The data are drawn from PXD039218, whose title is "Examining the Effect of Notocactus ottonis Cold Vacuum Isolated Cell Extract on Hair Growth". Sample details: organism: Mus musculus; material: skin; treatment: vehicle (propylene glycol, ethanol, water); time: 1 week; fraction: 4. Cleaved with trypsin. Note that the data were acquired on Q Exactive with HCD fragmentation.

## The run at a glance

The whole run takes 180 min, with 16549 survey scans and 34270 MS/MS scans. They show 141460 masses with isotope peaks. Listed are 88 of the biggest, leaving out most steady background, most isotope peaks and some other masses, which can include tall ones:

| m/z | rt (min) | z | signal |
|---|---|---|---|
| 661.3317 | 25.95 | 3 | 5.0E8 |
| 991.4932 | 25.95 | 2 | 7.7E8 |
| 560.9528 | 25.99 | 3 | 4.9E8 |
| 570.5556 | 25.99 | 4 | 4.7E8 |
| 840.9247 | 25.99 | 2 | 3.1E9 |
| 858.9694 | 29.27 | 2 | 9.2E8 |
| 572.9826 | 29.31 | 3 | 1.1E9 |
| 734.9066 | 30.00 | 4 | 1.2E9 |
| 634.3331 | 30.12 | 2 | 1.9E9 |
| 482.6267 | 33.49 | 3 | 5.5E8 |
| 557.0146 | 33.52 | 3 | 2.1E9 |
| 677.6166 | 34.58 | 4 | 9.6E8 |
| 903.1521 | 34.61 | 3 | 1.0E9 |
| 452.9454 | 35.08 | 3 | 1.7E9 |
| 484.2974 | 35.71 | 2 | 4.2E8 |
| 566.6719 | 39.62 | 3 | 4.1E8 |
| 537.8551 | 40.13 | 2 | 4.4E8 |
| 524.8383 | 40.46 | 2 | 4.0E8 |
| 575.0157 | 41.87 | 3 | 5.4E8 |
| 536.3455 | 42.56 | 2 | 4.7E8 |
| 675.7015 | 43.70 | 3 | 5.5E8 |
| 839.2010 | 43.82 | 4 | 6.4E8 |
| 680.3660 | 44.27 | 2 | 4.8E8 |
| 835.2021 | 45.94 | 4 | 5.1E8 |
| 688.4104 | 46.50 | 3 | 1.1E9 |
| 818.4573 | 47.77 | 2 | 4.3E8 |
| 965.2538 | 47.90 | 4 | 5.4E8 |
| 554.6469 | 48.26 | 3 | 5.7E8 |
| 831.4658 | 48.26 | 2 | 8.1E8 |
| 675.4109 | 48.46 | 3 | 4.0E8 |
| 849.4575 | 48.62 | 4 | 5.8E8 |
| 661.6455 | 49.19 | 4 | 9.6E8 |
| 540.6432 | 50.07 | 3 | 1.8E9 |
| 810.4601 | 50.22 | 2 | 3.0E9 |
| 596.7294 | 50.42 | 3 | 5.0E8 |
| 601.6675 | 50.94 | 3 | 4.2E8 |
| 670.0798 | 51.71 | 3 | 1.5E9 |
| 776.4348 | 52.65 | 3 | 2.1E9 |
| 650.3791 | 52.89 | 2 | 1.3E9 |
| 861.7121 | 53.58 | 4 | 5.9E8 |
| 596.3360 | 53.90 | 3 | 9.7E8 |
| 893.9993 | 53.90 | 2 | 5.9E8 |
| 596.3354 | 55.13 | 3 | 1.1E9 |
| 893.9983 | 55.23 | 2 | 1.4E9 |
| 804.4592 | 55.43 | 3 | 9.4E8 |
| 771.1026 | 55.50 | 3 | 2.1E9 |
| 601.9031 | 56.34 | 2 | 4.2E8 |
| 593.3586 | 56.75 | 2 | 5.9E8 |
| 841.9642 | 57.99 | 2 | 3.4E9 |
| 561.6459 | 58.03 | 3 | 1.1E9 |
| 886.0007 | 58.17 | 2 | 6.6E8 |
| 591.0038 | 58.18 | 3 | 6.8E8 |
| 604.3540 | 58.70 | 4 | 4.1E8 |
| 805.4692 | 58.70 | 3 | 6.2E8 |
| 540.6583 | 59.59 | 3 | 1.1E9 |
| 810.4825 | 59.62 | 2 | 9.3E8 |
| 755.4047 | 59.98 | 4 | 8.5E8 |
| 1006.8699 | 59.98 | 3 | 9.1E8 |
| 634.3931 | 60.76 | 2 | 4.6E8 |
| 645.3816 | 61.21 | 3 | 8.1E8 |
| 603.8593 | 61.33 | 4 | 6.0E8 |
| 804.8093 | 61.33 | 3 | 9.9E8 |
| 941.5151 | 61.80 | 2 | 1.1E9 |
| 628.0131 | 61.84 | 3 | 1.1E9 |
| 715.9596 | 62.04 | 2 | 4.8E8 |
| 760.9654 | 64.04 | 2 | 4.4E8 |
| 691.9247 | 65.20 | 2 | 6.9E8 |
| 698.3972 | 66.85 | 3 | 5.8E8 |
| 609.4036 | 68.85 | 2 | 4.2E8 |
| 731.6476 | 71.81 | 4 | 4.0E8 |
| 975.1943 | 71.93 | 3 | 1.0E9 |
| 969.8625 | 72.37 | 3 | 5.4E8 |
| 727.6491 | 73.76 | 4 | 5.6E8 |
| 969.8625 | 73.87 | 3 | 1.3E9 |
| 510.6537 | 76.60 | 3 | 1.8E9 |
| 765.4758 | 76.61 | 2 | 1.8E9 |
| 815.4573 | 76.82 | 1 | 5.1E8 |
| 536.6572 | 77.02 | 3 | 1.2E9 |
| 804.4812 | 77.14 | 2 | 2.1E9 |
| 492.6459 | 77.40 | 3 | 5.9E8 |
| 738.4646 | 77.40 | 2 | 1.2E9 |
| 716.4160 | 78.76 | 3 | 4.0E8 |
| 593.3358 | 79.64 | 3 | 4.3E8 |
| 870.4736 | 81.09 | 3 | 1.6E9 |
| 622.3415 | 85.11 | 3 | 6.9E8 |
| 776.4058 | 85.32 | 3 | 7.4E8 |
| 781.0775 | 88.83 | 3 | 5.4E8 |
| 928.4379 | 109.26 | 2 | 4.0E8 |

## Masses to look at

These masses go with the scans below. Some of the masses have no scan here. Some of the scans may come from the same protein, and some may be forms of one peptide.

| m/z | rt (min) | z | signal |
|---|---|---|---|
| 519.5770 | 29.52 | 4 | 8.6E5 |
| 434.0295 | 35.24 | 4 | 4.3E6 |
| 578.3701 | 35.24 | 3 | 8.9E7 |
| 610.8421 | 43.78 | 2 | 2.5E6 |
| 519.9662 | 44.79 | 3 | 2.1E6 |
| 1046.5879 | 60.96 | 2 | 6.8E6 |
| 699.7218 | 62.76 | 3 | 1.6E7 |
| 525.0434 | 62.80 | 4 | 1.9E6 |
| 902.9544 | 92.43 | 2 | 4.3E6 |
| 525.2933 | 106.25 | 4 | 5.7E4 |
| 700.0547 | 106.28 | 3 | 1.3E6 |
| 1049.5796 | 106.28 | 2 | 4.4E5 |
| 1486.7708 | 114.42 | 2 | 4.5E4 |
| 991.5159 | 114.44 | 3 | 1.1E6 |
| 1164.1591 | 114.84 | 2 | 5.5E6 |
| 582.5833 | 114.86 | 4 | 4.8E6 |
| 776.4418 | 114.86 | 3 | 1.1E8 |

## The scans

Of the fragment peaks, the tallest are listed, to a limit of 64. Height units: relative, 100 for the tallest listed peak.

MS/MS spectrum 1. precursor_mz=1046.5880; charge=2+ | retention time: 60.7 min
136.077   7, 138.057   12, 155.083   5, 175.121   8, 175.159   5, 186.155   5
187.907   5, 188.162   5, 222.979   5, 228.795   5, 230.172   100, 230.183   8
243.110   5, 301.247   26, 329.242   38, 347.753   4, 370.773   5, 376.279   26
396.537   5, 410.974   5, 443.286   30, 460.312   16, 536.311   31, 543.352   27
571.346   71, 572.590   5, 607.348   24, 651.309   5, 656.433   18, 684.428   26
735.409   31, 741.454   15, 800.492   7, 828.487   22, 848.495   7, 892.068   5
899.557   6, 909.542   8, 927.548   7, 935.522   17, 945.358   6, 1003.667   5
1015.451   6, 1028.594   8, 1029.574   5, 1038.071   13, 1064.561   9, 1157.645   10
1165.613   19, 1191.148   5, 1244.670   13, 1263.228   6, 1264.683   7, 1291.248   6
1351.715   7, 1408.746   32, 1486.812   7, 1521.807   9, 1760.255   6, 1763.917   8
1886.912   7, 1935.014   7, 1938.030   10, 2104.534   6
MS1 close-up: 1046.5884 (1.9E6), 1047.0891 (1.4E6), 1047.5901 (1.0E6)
Leading candidate: [TMT6plex]-VNQIGSVTESLQAC[Carbamidomethyl]K[TMT6plex] (0.50); alternatively [TMT6plex]-VNQIGSVTESIQAC[Carbamidomethyl]K[TMT6plex] (0.50)
Source protein: Beta-enolase (Eno3, P21550, Mus musculus) (or a close relative)
Explained peaks under the best match: 230.172 is tag ion, 571.346 is b3, 329.242 is b1, 1408.746 is y11, 735.409 is y4, 536.311 is y2, 443.286 is b2, 543.352 is a3, 301.247 is a1, 376.279 is y1, 684.428 is b4, 607.348 is y3, 828.487 is b6, 1165.613 is y8, 656.433 is a4, 935.522 is y6, 741.454 is b5, 1038.071 is p-17^2+, 1244.670 is b10, 1157.645 is b9, 1064.561 is y7, 1521.807 is y12, 1028.594 is b8, 1763.917 is y14, 909.542 is b7-18, 1264.683 is y9, 1351.715 is y10, 800.492 is a6, 927.548 is b7, 848.495 is y5, 899.557 is a7, 243.110 is internal NQ

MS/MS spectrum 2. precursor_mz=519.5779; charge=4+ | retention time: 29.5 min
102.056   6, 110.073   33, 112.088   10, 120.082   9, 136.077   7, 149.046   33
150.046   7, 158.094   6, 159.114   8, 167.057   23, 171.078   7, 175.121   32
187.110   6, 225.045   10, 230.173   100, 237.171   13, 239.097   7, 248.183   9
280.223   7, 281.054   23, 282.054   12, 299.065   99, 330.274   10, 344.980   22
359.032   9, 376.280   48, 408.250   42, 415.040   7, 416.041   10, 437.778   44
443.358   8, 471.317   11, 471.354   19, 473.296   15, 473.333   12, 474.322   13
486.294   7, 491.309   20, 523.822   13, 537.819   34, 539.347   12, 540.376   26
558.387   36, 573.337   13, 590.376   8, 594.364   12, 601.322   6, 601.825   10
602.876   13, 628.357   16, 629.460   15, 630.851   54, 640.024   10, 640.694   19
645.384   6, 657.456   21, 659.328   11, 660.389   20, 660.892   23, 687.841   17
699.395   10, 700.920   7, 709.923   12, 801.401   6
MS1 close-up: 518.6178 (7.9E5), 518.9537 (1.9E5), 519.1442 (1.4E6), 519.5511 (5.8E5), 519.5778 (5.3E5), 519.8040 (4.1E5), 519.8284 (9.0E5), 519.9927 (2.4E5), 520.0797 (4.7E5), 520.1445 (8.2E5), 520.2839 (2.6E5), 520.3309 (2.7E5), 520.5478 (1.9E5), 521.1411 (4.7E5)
Leading candidate: K[TMT6plex]LSVVDQEK[TMT6plex]VDK[TMT6plex] (0.99)
Source protein: Beta-enolase (Eno3, P21550, Mus musculus)
Explained peaks: 230.173 is tag ion, 376.280 is y1, 558.387 is b3, 540.376 is b3-18, 660.892 is y7^2+ iso1, 657.456 is b4, 660.389 is y7^2+, 491.309 is y2, 471.354 is b2, 473.296 is y2-18, 629.460 is a4, 474.322 is y4^2+, 602.876 is y6^2+, 594.364 is y6-17^2+, 709.923 is y8^2+, 330.274 is a1, 590.376 is y3, 443.358 is a2, 700.920 is y8-18^2+, 102.056 is immonium E

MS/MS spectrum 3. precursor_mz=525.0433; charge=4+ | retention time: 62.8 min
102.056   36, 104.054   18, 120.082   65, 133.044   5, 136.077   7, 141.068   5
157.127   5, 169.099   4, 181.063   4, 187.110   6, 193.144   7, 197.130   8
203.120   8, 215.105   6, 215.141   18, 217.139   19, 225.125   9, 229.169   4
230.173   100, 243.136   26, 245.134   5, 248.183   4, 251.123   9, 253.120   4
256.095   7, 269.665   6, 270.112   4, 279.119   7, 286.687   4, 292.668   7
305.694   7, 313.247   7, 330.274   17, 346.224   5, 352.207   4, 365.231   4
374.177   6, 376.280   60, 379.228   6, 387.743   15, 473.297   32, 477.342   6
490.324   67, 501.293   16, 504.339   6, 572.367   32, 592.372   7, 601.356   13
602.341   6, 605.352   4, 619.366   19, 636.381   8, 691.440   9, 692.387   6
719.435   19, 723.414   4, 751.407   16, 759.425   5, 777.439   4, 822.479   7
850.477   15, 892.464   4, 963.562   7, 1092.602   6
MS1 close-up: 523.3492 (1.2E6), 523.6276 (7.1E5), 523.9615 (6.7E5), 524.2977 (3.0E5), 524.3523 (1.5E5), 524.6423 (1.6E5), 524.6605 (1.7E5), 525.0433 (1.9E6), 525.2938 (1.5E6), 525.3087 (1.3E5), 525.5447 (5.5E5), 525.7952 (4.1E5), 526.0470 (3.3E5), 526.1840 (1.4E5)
Leading candidate: VDK[TMT6plex]FMIELDGTENK[TMT6plex] (0.99)
Source protein: Beta-enolase (Eno3, P21550, Mus musculus)
Explained peaks: 230.173 is tag ion, 490.324 is y2, 120.082 is immonium F, 376.280 is y1, 102.056 is immonium E, 572.367 is b3, 473.297 is y2-17, 243.136 is internal IE, 619.366 is y3, 217.139 is internal MI-28, 719.435 is b4, 104.054 is immonium M, 215.141 is internal IE-28, 751.407 is internal DK[TMT6plex]FM, 850.477 is b5, 601.356 is y3-18, 251.123 is internal FM-28, 691.440 is a4, 225.125 is internal IE-18, 636.381 is internal K[TMT6plex]FM, 279.119 is internal FM, 963.562 is b6, 822.479 is a5, 187.110 is a2, 374.177 is internal MIE, 1092.602 is b7, 215.105 is b2, 602.341 is y3-17, 245.134 is internal MI, 759.425 is y5-18, 892.464 is y6, 777.439 is y5, 286.687 is b3^2+

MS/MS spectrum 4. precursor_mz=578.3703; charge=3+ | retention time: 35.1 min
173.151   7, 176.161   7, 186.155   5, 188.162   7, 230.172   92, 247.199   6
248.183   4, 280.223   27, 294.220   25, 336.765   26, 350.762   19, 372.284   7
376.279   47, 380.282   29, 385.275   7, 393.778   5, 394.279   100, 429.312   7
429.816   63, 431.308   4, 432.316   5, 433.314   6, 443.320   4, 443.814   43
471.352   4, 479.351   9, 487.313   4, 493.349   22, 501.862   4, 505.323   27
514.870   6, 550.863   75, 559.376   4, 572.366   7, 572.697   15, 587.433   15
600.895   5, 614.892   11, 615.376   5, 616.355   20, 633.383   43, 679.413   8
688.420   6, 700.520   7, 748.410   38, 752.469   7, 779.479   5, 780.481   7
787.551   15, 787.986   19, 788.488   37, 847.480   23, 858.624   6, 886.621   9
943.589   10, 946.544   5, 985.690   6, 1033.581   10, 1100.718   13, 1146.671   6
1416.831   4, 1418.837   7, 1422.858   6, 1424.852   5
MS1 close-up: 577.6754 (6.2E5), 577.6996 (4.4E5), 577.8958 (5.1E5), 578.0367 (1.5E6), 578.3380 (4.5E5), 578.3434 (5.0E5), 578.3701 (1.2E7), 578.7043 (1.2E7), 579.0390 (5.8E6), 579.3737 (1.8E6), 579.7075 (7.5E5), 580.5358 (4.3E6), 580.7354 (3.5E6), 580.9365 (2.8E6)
Leading candidate: [TMT6plex]-K[TMT6plex]LSVVDQEK[TMT6plex] (0.99)
Source protein: Beta-enolase (Eno3, P21550, Mus musculus)
Explained peaks: 394.279 is b3^2+, 230.172 is tag ion, 550.863 is b6^2+, 376.279 is y1, 633.383 is y3, 443.814 is b4^2+, 748.410 is y4, 505.323 is y2, 294.220 is b1^2+, 847.480 is y5, 493.349 is b5^2+, 616.355 is y3-17, 350.762 is b2^2+, 787.551 is b3, 572.697 is p-17^3+, 587.433 is b1, 1100.718 is b6, 614.892 is b7^2+, 1033.581 is y7, 886.621 is b4, 679.413 is b8^2+, 385.275 is b3-18^2+, 572.366 is p-18^3+, 700.520 is b2, 1146.671 is y8, 985.690 is b5, 858.624 is a4, 615.376 is y3-18, 946.544 is y6, 487.313 is y2-18

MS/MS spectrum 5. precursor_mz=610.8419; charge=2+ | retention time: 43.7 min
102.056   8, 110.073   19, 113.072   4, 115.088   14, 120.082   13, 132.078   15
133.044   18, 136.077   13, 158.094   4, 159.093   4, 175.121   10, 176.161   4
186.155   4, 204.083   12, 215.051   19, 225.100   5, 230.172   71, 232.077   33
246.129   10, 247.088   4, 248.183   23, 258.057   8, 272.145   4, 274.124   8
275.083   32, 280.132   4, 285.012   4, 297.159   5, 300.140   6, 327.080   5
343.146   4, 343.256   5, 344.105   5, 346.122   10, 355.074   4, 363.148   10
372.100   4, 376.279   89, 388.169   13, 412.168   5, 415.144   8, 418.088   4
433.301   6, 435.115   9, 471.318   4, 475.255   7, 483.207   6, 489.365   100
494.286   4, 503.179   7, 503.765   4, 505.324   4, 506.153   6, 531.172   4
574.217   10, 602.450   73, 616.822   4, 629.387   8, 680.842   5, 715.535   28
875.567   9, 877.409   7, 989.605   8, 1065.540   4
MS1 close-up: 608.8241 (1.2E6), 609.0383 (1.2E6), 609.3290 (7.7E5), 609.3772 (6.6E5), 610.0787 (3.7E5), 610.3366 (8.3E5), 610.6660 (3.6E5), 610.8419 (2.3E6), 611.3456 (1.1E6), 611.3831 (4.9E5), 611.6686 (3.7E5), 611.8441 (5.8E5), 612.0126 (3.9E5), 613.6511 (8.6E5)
Leading candidate: AC[Carbamidomethyl]NC[Carbamidomethyl]LLLK[TMT6plex] (0.99)
Source protein: Beta-enolase (Eno3, P21550, Mus musculus) (or a close relative)
Explained peaks: 489.365 is y2, 376.279 is y1, 602.450 is y3, 230.172 is tag ion, 232.077 is b2, 275.083 is internal C[Carbamidomethyl]N, 715.535 is y4, 133.044 is immonium C(cam), 388.169 is internal NC[Carbamidomethyl]L, 204.083 is a2, 346.122 is b3, 246.129 is internal C[Carbamidomethyl]L-28, 875.567 is y5, 435.115 is internal C[Carbamidomethyl]NC[Carbamidomethyl], 274.124 is internal C[Carbamidomethyl]L, 989.605 is y6, 506.153 is b4, 247.088 is internal C[Carbamidomethyl]N-28

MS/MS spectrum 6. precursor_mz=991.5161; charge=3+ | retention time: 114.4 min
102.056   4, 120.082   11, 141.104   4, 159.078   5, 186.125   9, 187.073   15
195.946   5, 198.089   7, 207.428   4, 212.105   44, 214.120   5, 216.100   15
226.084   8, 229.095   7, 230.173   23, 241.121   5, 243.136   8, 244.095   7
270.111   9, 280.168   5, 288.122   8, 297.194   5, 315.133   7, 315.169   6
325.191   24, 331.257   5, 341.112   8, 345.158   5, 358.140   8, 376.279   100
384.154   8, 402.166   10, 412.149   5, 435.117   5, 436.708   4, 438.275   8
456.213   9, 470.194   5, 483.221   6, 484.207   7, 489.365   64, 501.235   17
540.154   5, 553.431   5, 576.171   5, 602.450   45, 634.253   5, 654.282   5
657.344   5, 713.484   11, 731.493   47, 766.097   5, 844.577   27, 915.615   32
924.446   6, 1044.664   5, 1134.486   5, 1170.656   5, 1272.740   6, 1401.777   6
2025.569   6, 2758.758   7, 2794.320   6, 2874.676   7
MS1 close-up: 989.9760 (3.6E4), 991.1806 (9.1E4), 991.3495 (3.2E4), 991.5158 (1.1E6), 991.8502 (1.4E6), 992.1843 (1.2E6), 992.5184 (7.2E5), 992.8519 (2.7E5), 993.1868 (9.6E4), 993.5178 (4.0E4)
Leading candidate: DATNVGDEGGFAPNILENNEALELLK[TMT6plex] (0.99)
Source protein: Beta-enolase (Eno3, P21550, Mus musculus)
Explained peaks: 376.279 is y1, 489.365 is y2, 731.493 is y4, 602.450 is y3, 212.105 is internal PN, 915.615 is y6, 844.577 is y5, 325.191 is internal PNI, 230.173 is tag ion, 501.235 is b5, 187.073 is b2, 216.100 is internal TN, 713.484 is y4-18, 120.082 is immonium F, 402.166 is b4, 270.111 is b3-18, 186.125 is internal NV-28, 243.136 is internal LE, 288.122 is b3, 226.084 is internal EN-18, 384.154 is b4-18, 358.140 is internal ENN, 438.275 is internal PNIL, 315.133 is internal NEA, 198.089 is internal TN-18, 484.207 is b5-17, 229.095 is internal NN, 244.095 is internal EN, 315.169 is internal TNV, 1272.740 is y9, 483.221 is b5-18, 159.078 is a2, 1134.486 is b12, 1044.664 is y7, 214.120 is internal NV, 102.056 is immonium E

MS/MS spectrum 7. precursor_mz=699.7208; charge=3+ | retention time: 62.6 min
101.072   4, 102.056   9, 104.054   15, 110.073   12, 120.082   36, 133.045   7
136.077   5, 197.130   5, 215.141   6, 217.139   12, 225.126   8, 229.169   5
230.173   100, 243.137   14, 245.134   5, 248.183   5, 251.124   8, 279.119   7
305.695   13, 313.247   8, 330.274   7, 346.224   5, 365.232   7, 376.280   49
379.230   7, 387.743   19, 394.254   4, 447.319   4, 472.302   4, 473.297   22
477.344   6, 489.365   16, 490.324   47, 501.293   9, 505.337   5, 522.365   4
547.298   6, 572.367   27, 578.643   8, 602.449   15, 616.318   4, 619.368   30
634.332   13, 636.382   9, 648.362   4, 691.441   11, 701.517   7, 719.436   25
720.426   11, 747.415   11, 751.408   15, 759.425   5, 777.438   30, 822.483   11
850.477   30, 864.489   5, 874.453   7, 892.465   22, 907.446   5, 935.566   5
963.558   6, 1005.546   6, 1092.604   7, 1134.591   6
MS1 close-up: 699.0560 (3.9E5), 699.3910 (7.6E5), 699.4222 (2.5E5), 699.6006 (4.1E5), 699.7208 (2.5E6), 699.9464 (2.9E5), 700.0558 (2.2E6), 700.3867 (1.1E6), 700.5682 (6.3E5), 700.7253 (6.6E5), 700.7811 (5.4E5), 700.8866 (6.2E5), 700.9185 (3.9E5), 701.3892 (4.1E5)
Same neutral mass as scan 3, at another charge and at about the same time. Shared peaks include scan 3's b5, b6, b7, y1, y2, y3, y5 and y6.
Leading candidate: VDK[TMT6plex]FMIELDGTENK[TMT6plex] (0.99)
Source protein: Beta-enolase (Eno3, P21550, Mus musculus)
Explained peaks: 230.173 is tag ion, 376.280 is y1, 490.324 is y2, 120.082 is immonium F, 850.477 is b5, 619.368 is y3, 777.438 is y5, 572.367 is b3, 719.436 is b4, 892.465 is y6, 473.297 is y2-17, 104.054 is immonium M, 751.408 is internal DK[TMT6plex]FM, 243.137 is internal IE, 217.139 is internal MI-28, 822.483 is a5, 691.441 is a4, 102.056 is immonium E, 636.382 is internal K[TMT6plex]FM, 251.124 is internal FM-28, 225.126 is internal IE-18, 279.119 is internal FM, 874.453 is y6-18, 1092.604 is b7, 1005.546 is y7, 963.558 is b6, 1134.591 is y8, 215.141 is internal IE-28, 477.344 is internal K[TMT6plex]F-28, 505.337 is internal K[TMT6plex]F, 935.566 is a6, 759.425 is y5-18, 245.134 is internal MI

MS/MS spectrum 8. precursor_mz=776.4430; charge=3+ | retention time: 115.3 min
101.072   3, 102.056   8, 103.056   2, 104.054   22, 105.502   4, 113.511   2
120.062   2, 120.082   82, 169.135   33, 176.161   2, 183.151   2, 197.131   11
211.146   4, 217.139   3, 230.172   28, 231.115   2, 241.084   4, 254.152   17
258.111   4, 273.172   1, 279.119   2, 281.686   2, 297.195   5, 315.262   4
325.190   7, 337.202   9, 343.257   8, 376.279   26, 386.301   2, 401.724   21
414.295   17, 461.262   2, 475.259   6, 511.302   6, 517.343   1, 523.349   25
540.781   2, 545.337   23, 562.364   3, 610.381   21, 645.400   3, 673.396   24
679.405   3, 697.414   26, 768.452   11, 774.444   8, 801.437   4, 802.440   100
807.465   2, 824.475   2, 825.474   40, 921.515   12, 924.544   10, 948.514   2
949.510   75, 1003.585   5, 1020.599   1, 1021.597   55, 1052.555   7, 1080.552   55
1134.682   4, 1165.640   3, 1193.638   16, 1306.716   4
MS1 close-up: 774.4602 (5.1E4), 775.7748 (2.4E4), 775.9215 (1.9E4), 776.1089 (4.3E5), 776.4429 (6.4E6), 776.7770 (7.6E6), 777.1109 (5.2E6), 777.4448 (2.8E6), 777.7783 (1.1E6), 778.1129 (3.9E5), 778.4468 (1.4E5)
Leading candidate: [TMT6plex]-LAMQEFMILPVGASSFK[TMT6plex] (0.99)
Source protein: Beta-enolase (Eno3, P21550, Mus musculus)
Explained peaks: 802.440 is b5, 120.082 is immonium F, 949.510 is b6, 1080.552 is b7, 1021.597 is y8, 825.474 is y6, 169.135 is internal PV-28, 230.172 is tag ion, 697.414 is y4, 376.279 is y1, 523.349 is y2, 673.396 is b4, 545.337 is b3, 104.054 is immonium M, 610.381 is y3, 414.295 is b2, 254.152 is internal PVG, 1193.638 is b8, 921.515 is a6, 768.452 is y5, 197.131 is internal PV, 924.544 is y7, 343.257 is b1, 774.444 is a5, 102.056 is immonium E, 325.190 is internal PVGA, 1052.555 is a7, 511.302 is y8^2+, 1003.585 is y8-18, 1134.682 is y9, 258.111 is internal QE, 315.262 is a1, 211.146 is internal LP, 1306.716 is b9, 1165.640 is a8, 101.072 is immonium Q, 679.405 is y4-18, 645.400 is a4, 948.514 is y15-18^2+, 183.151 is internal LP-28, 386.301 is a2, 279.119 is internal FM, 807.465 is y6-18, 517.343 is a3

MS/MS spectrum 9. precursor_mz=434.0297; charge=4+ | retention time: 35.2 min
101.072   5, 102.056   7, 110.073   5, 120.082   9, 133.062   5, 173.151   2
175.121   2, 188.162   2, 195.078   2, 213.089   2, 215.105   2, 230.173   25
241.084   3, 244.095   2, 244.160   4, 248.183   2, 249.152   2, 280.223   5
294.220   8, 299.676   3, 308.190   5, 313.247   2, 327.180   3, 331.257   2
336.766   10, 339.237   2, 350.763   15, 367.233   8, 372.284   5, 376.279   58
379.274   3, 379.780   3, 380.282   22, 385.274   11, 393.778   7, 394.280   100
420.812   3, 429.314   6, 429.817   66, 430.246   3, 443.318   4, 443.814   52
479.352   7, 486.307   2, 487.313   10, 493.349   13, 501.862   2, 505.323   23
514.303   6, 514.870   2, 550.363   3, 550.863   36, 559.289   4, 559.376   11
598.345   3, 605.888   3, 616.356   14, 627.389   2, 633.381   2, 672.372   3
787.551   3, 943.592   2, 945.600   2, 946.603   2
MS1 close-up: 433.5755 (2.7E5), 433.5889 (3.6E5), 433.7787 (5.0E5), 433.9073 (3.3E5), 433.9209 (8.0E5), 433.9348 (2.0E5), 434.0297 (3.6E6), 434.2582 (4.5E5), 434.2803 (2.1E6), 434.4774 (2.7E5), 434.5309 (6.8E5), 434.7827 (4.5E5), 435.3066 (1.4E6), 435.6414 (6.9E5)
The same neutral mass as scan 4, at another charge and at about the same time. Recurring here: scan 4's b3, b3^2+, b4^2+, b5^2+, b6^2+, y1, y2 and y3.
Leading candidate: [TMT6plex]-K[TMT6plex]LSVVDQEK[TMT6plex] (0.99)
Source protein: Beta-enolase (Eno3, P21550, Mus musculus)
Explained peaks: 394.280 is b3^2+, 376.279 is y1, 443.814 is b4^2+, 550.863 is b6^2+, 230.173 is tag ion, 505.323 is y2, 350.763 is b2^2+, 616.356 is y3-17, 493.349 is b5^2+, 385.274 is b3-18^2+, 487.313 is y2-18, 294.220 is b1^2+, 102.056 is immonium E, 101.072 is immonium Q, 308.190 is y3-18^2+, 244.160 is y2-18^2+, 787.551 is b3, 605.888 is b7-18^2+, 633.381 is y3, 244.095 is internal DQ, 215.105 is internal VD

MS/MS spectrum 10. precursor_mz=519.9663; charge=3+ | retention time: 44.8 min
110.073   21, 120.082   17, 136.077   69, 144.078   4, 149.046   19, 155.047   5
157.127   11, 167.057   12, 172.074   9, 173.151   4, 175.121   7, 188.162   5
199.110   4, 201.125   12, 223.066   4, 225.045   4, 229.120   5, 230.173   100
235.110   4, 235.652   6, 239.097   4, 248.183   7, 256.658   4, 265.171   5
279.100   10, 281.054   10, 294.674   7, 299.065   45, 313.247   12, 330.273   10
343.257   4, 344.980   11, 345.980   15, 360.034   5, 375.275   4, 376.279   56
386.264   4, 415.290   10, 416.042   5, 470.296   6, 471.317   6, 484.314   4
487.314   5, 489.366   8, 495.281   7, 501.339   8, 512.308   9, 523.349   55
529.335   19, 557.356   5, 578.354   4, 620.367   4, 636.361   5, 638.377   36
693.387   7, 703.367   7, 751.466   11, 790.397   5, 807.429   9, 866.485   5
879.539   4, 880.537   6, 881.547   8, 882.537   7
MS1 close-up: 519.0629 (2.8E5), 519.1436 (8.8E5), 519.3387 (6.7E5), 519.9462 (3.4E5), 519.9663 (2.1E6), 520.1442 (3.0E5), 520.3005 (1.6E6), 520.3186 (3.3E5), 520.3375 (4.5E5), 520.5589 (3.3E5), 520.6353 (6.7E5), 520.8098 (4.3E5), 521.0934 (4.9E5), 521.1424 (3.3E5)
Leading candidate: NGK[TMT6plex]YDLDFK[TMT6plex] (0.99)
Source protein: Beta-enolase (Eno3, P21550, Mus musculus)
Explained peaks: 230.173 is tag ion, 136.077 is immonium Y, 376.279 is y1, 523.349 is y2, 638.377 is y3, 529.335 is b3, 120.082 is immonium F, 201.125 is internal DL-28, 751.466 is y4, 279.100 is internal YD, 415.290 is internal GK[TMT6plex], 172.074 is b2, 512.308 is b3-17, 807.429 is b5, 501.339 is a3, 693.387 is internal GK[TMT6plex]YD, 790.397 is b5-17, 636.361 is internal K[TMT6plex]YD, 265.171 is b3^2+, 866.485 is y5, 229.120 is internal DL, 155.047 is b2-17, 256.658 is b3-17^2+, 144.078 is a2, 620.367 is y3-18, 578.354 is internal GK[TMT6plex]Y

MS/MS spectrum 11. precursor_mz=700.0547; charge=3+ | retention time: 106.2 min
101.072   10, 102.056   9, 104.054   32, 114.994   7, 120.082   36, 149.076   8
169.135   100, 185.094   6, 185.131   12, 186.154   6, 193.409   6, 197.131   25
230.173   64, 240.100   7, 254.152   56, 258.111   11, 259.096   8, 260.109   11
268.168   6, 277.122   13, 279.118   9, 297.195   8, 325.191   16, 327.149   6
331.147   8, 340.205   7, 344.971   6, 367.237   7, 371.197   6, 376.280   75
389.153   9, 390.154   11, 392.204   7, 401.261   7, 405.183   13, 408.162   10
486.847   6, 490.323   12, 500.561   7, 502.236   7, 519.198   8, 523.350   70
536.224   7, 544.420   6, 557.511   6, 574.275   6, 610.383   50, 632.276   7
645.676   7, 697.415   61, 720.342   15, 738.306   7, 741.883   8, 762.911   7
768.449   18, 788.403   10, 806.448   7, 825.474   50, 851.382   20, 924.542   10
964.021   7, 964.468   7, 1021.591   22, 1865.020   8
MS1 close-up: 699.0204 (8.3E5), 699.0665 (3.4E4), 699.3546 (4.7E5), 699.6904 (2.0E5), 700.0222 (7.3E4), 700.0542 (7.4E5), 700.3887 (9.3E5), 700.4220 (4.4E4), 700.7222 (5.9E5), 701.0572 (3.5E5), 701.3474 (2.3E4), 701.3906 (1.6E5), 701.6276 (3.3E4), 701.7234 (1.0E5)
Against scan 8, the neutral mass is about 229.16 Da lighter. Shared peaks include scan 8's y1, y2, y3, y4, y5, y6, y7 and y8. Moved by the same mass: scan 8's b2 to 185.131, b6 to 720.342, b7 to 851.382, b8 to 964.468.
Leading candidate: LAMQEFMILPVGASSFK[TMT6plex] (0.99)
Source protein: Beta-enolase (Eno3, P21550, Mus musculus)
Explained peaks: 169.135 is internal PV-28, 376.280 is y1, 523.350 is y2, 230.173 is tag ion, 697.415 is y4, 254.152 is internal PVG, 610.383 is y3, 825.474 is y6, 120.082 is immonium F, 104.054 is immonium M, 197.131 is internal PV, 1021.591 is y8, 851.382 is b7, 768.449 is y5, 325.191 is internal PVGA, 720.342 is b6, 277.122 is internal EF, 405.183 is internal QEF, 185.131 is b2, 258.111 is internal QE, 260.109 is internal MQ, 390.154 is internal EFM-18, 101.072 is immonium Q, 408.162 is internal EFM, 924.542 is y7, 389.153 is internal MQE, 102.056 is immonium E, 279.118 is internal FM, 331.147 is internal AMQ, 964.468 is b8, 392.204 is internal FMI, 367.237 is internal LPVG, 536.224 is internal MQEF, 340.205 is y4-18^2+, 240.100 is internal QE-18

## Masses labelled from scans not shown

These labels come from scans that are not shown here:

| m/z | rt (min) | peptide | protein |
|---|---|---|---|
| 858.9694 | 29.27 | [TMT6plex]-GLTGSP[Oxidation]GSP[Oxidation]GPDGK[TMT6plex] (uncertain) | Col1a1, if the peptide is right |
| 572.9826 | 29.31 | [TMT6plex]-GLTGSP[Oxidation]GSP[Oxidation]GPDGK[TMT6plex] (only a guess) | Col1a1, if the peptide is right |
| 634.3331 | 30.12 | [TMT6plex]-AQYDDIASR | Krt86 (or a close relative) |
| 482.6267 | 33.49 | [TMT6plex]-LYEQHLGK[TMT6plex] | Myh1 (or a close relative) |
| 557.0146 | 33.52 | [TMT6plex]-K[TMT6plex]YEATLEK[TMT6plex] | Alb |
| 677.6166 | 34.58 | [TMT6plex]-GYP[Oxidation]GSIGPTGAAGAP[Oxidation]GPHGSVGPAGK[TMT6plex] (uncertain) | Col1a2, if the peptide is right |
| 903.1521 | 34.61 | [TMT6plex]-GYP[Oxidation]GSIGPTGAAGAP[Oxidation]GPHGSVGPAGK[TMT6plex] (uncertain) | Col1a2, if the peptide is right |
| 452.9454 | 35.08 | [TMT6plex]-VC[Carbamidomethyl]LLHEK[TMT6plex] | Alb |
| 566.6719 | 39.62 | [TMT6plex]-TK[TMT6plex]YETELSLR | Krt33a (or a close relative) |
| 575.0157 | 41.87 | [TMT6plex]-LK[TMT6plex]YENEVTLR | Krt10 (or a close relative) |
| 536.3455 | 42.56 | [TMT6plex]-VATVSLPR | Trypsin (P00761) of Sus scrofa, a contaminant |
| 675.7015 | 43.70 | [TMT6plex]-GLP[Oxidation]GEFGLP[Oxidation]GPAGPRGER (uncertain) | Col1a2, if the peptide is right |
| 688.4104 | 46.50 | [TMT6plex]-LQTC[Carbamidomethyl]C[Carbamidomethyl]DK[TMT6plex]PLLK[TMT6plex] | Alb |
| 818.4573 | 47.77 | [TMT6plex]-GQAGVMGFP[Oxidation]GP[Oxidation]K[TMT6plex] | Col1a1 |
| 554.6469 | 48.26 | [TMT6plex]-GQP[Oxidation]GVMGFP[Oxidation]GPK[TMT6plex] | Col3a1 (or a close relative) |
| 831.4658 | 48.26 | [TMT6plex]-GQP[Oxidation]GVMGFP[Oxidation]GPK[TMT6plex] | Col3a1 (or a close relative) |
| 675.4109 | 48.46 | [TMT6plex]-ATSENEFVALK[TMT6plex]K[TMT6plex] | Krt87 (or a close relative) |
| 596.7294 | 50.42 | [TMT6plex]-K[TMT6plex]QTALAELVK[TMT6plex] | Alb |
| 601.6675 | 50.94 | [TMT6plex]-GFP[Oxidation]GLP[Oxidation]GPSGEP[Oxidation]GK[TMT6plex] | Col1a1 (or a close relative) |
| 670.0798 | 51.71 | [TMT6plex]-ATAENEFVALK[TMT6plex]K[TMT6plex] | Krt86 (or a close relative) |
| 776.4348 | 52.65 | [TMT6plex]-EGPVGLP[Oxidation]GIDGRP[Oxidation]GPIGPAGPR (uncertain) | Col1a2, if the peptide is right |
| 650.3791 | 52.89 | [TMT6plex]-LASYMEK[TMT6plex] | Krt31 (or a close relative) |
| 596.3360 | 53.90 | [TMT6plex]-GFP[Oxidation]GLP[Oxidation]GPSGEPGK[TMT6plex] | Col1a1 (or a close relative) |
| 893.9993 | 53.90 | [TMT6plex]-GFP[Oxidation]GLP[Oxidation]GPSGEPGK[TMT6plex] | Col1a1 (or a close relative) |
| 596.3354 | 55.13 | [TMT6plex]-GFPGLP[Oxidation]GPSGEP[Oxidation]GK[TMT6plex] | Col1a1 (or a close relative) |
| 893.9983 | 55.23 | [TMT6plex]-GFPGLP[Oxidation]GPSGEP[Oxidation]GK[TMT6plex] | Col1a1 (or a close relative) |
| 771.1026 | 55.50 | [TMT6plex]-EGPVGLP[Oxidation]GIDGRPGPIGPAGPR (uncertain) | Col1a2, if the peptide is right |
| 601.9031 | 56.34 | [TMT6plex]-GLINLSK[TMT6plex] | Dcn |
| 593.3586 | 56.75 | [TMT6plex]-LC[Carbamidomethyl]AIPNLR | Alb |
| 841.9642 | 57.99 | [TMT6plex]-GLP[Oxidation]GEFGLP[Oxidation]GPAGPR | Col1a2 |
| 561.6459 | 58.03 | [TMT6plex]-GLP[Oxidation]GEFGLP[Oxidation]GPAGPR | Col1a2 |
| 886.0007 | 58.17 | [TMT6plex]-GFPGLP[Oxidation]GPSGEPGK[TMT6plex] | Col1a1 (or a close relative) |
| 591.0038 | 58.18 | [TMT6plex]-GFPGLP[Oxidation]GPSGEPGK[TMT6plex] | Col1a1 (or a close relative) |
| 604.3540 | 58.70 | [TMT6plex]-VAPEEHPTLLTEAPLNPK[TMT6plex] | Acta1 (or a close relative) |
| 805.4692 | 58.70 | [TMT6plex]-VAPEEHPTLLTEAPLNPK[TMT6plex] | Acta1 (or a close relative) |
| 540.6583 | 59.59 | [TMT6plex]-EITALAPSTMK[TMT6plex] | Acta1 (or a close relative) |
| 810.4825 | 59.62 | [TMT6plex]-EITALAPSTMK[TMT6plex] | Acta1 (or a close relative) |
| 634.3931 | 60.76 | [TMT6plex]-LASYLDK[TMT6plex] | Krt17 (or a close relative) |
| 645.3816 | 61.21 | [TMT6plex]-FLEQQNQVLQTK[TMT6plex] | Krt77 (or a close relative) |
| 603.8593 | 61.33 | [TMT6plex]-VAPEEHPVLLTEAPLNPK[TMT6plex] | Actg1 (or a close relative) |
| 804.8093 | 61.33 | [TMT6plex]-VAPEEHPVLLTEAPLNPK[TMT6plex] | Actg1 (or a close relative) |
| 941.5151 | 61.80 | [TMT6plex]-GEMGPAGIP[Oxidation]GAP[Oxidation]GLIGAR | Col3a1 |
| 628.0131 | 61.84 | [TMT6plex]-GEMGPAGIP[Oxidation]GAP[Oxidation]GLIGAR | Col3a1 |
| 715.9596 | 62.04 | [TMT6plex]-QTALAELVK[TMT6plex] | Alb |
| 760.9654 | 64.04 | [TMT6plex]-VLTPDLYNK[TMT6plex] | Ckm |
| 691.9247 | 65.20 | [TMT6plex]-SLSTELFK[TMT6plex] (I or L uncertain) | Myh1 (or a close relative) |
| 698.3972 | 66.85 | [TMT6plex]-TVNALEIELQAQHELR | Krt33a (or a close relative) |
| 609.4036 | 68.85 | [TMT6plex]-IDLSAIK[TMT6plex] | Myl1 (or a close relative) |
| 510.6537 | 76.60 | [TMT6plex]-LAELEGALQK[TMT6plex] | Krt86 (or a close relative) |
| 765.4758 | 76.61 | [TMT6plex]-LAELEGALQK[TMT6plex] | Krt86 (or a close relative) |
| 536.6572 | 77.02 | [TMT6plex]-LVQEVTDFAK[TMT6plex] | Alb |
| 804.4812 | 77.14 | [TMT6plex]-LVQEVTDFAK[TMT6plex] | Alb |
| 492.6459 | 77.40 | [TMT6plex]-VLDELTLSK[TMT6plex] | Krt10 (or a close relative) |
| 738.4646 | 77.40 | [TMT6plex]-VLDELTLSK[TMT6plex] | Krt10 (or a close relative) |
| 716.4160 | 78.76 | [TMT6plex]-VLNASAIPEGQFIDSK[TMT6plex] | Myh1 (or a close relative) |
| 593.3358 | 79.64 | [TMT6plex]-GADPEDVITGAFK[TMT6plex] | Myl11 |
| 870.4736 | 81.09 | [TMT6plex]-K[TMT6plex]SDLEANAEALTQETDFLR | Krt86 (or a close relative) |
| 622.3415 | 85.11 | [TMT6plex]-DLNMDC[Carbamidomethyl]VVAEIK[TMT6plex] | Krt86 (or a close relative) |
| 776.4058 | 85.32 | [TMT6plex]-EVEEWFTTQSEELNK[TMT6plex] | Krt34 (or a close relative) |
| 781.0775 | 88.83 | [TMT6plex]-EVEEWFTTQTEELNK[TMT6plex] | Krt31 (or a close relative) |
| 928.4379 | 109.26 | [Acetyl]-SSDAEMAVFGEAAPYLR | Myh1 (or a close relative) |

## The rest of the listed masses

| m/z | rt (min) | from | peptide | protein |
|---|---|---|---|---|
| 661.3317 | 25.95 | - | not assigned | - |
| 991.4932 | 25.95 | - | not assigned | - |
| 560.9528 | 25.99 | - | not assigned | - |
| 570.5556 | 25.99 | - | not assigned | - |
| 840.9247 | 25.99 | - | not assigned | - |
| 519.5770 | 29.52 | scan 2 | K[TMT6plex]LSVVDQEK[TMT6plex]VDK[TMT6plex] | Eno3 |
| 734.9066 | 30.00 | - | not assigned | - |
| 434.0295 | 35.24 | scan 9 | [TMT6plex]-K[TMT6plex]LSVVDQEK[TMT6plex] | Eno3 |
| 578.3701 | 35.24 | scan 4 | [TMT6plex]-K[TMT6plex]LSVVDQEK[TMT6plex] | Eno3 |
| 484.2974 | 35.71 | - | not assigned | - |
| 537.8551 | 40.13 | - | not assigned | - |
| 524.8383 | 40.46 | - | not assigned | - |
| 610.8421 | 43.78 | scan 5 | AC[Carbamidomethyl]NC[Carbamidomethyl]LLLK[TMT6plex] | Eno3 (or a close relative) |
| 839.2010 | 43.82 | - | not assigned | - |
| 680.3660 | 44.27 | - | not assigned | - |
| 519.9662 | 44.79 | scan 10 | NGK[TMT6plex]YDLDFK[TMT6plex] | Eno3 |
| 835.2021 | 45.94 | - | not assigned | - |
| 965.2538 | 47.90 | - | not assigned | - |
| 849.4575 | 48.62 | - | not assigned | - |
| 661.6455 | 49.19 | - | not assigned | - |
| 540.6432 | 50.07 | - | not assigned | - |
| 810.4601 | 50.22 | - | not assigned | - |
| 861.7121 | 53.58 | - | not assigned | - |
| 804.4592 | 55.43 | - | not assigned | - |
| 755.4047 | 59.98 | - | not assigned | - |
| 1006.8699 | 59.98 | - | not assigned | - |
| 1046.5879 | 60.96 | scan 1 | [TMT6plex]-VNQIGSVTESLQAC[Carbamidomethyl]K[TMT6plex] (I or L uncertain) | Eno3 (or a close relative) |
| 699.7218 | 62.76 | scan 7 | VDK[TMT6plex]FMIELDGTENK[TMT6plex] | Eno3 |
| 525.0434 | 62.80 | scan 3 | VDK[TMT6plex]FMIELDGTENK[TMT6plex] | Eno3 |
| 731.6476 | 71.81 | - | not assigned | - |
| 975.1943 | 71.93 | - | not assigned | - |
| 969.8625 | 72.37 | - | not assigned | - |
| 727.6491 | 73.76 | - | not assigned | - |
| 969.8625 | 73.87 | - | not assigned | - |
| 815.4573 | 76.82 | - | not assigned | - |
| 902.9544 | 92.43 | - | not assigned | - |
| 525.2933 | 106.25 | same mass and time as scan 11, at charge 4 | LAMQEFMILPVGASSFK[TMT6plex] | Eno3 |
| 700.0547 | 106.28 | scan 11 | LAMQEFMILPVGASSFK[TMT6plex] | Eno3 |
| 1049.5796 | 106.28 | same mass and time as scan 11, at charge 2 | LAMQEFMILPVGASSFK[TMT6plex] | Eno3 |
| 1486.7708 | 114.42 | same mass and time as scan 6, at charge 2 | DATNVGDEGGFAPNILENNEALELLK[TMT6plex] | Eno3 |
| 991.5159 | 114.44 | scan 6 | DATNVGDEGGFAPNILENNEALELLK[TMT6plex] | Eno3 |
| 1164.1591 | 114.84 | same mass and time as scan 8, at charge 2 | [TMT6plex]-LAMQEFMILPVGASSFK[TMT6plex] | Eno3 |
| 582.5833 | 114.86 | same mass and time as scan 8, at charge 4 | [TMT6plex]-LAMQEFMILPVGASSFK[TMT6plex] | Eno3 |
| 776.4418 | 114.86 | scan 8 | [TMT6plex]-LAMQEFMILPVGASSFK[TMT6plex] | Eno3 |

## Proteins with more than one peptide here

- Scans 1, 2, 3, 4, 5, 6, 7, 8, 9, 10 and 11: 8 peptides of Beta-enolase (Eno3, P21550, Mus musculus). These scans cover residues 81-103, 163-179, 203-228, 254-262 and 336-358 of its 434 residues. 2 of the peptides could also come from a close relative.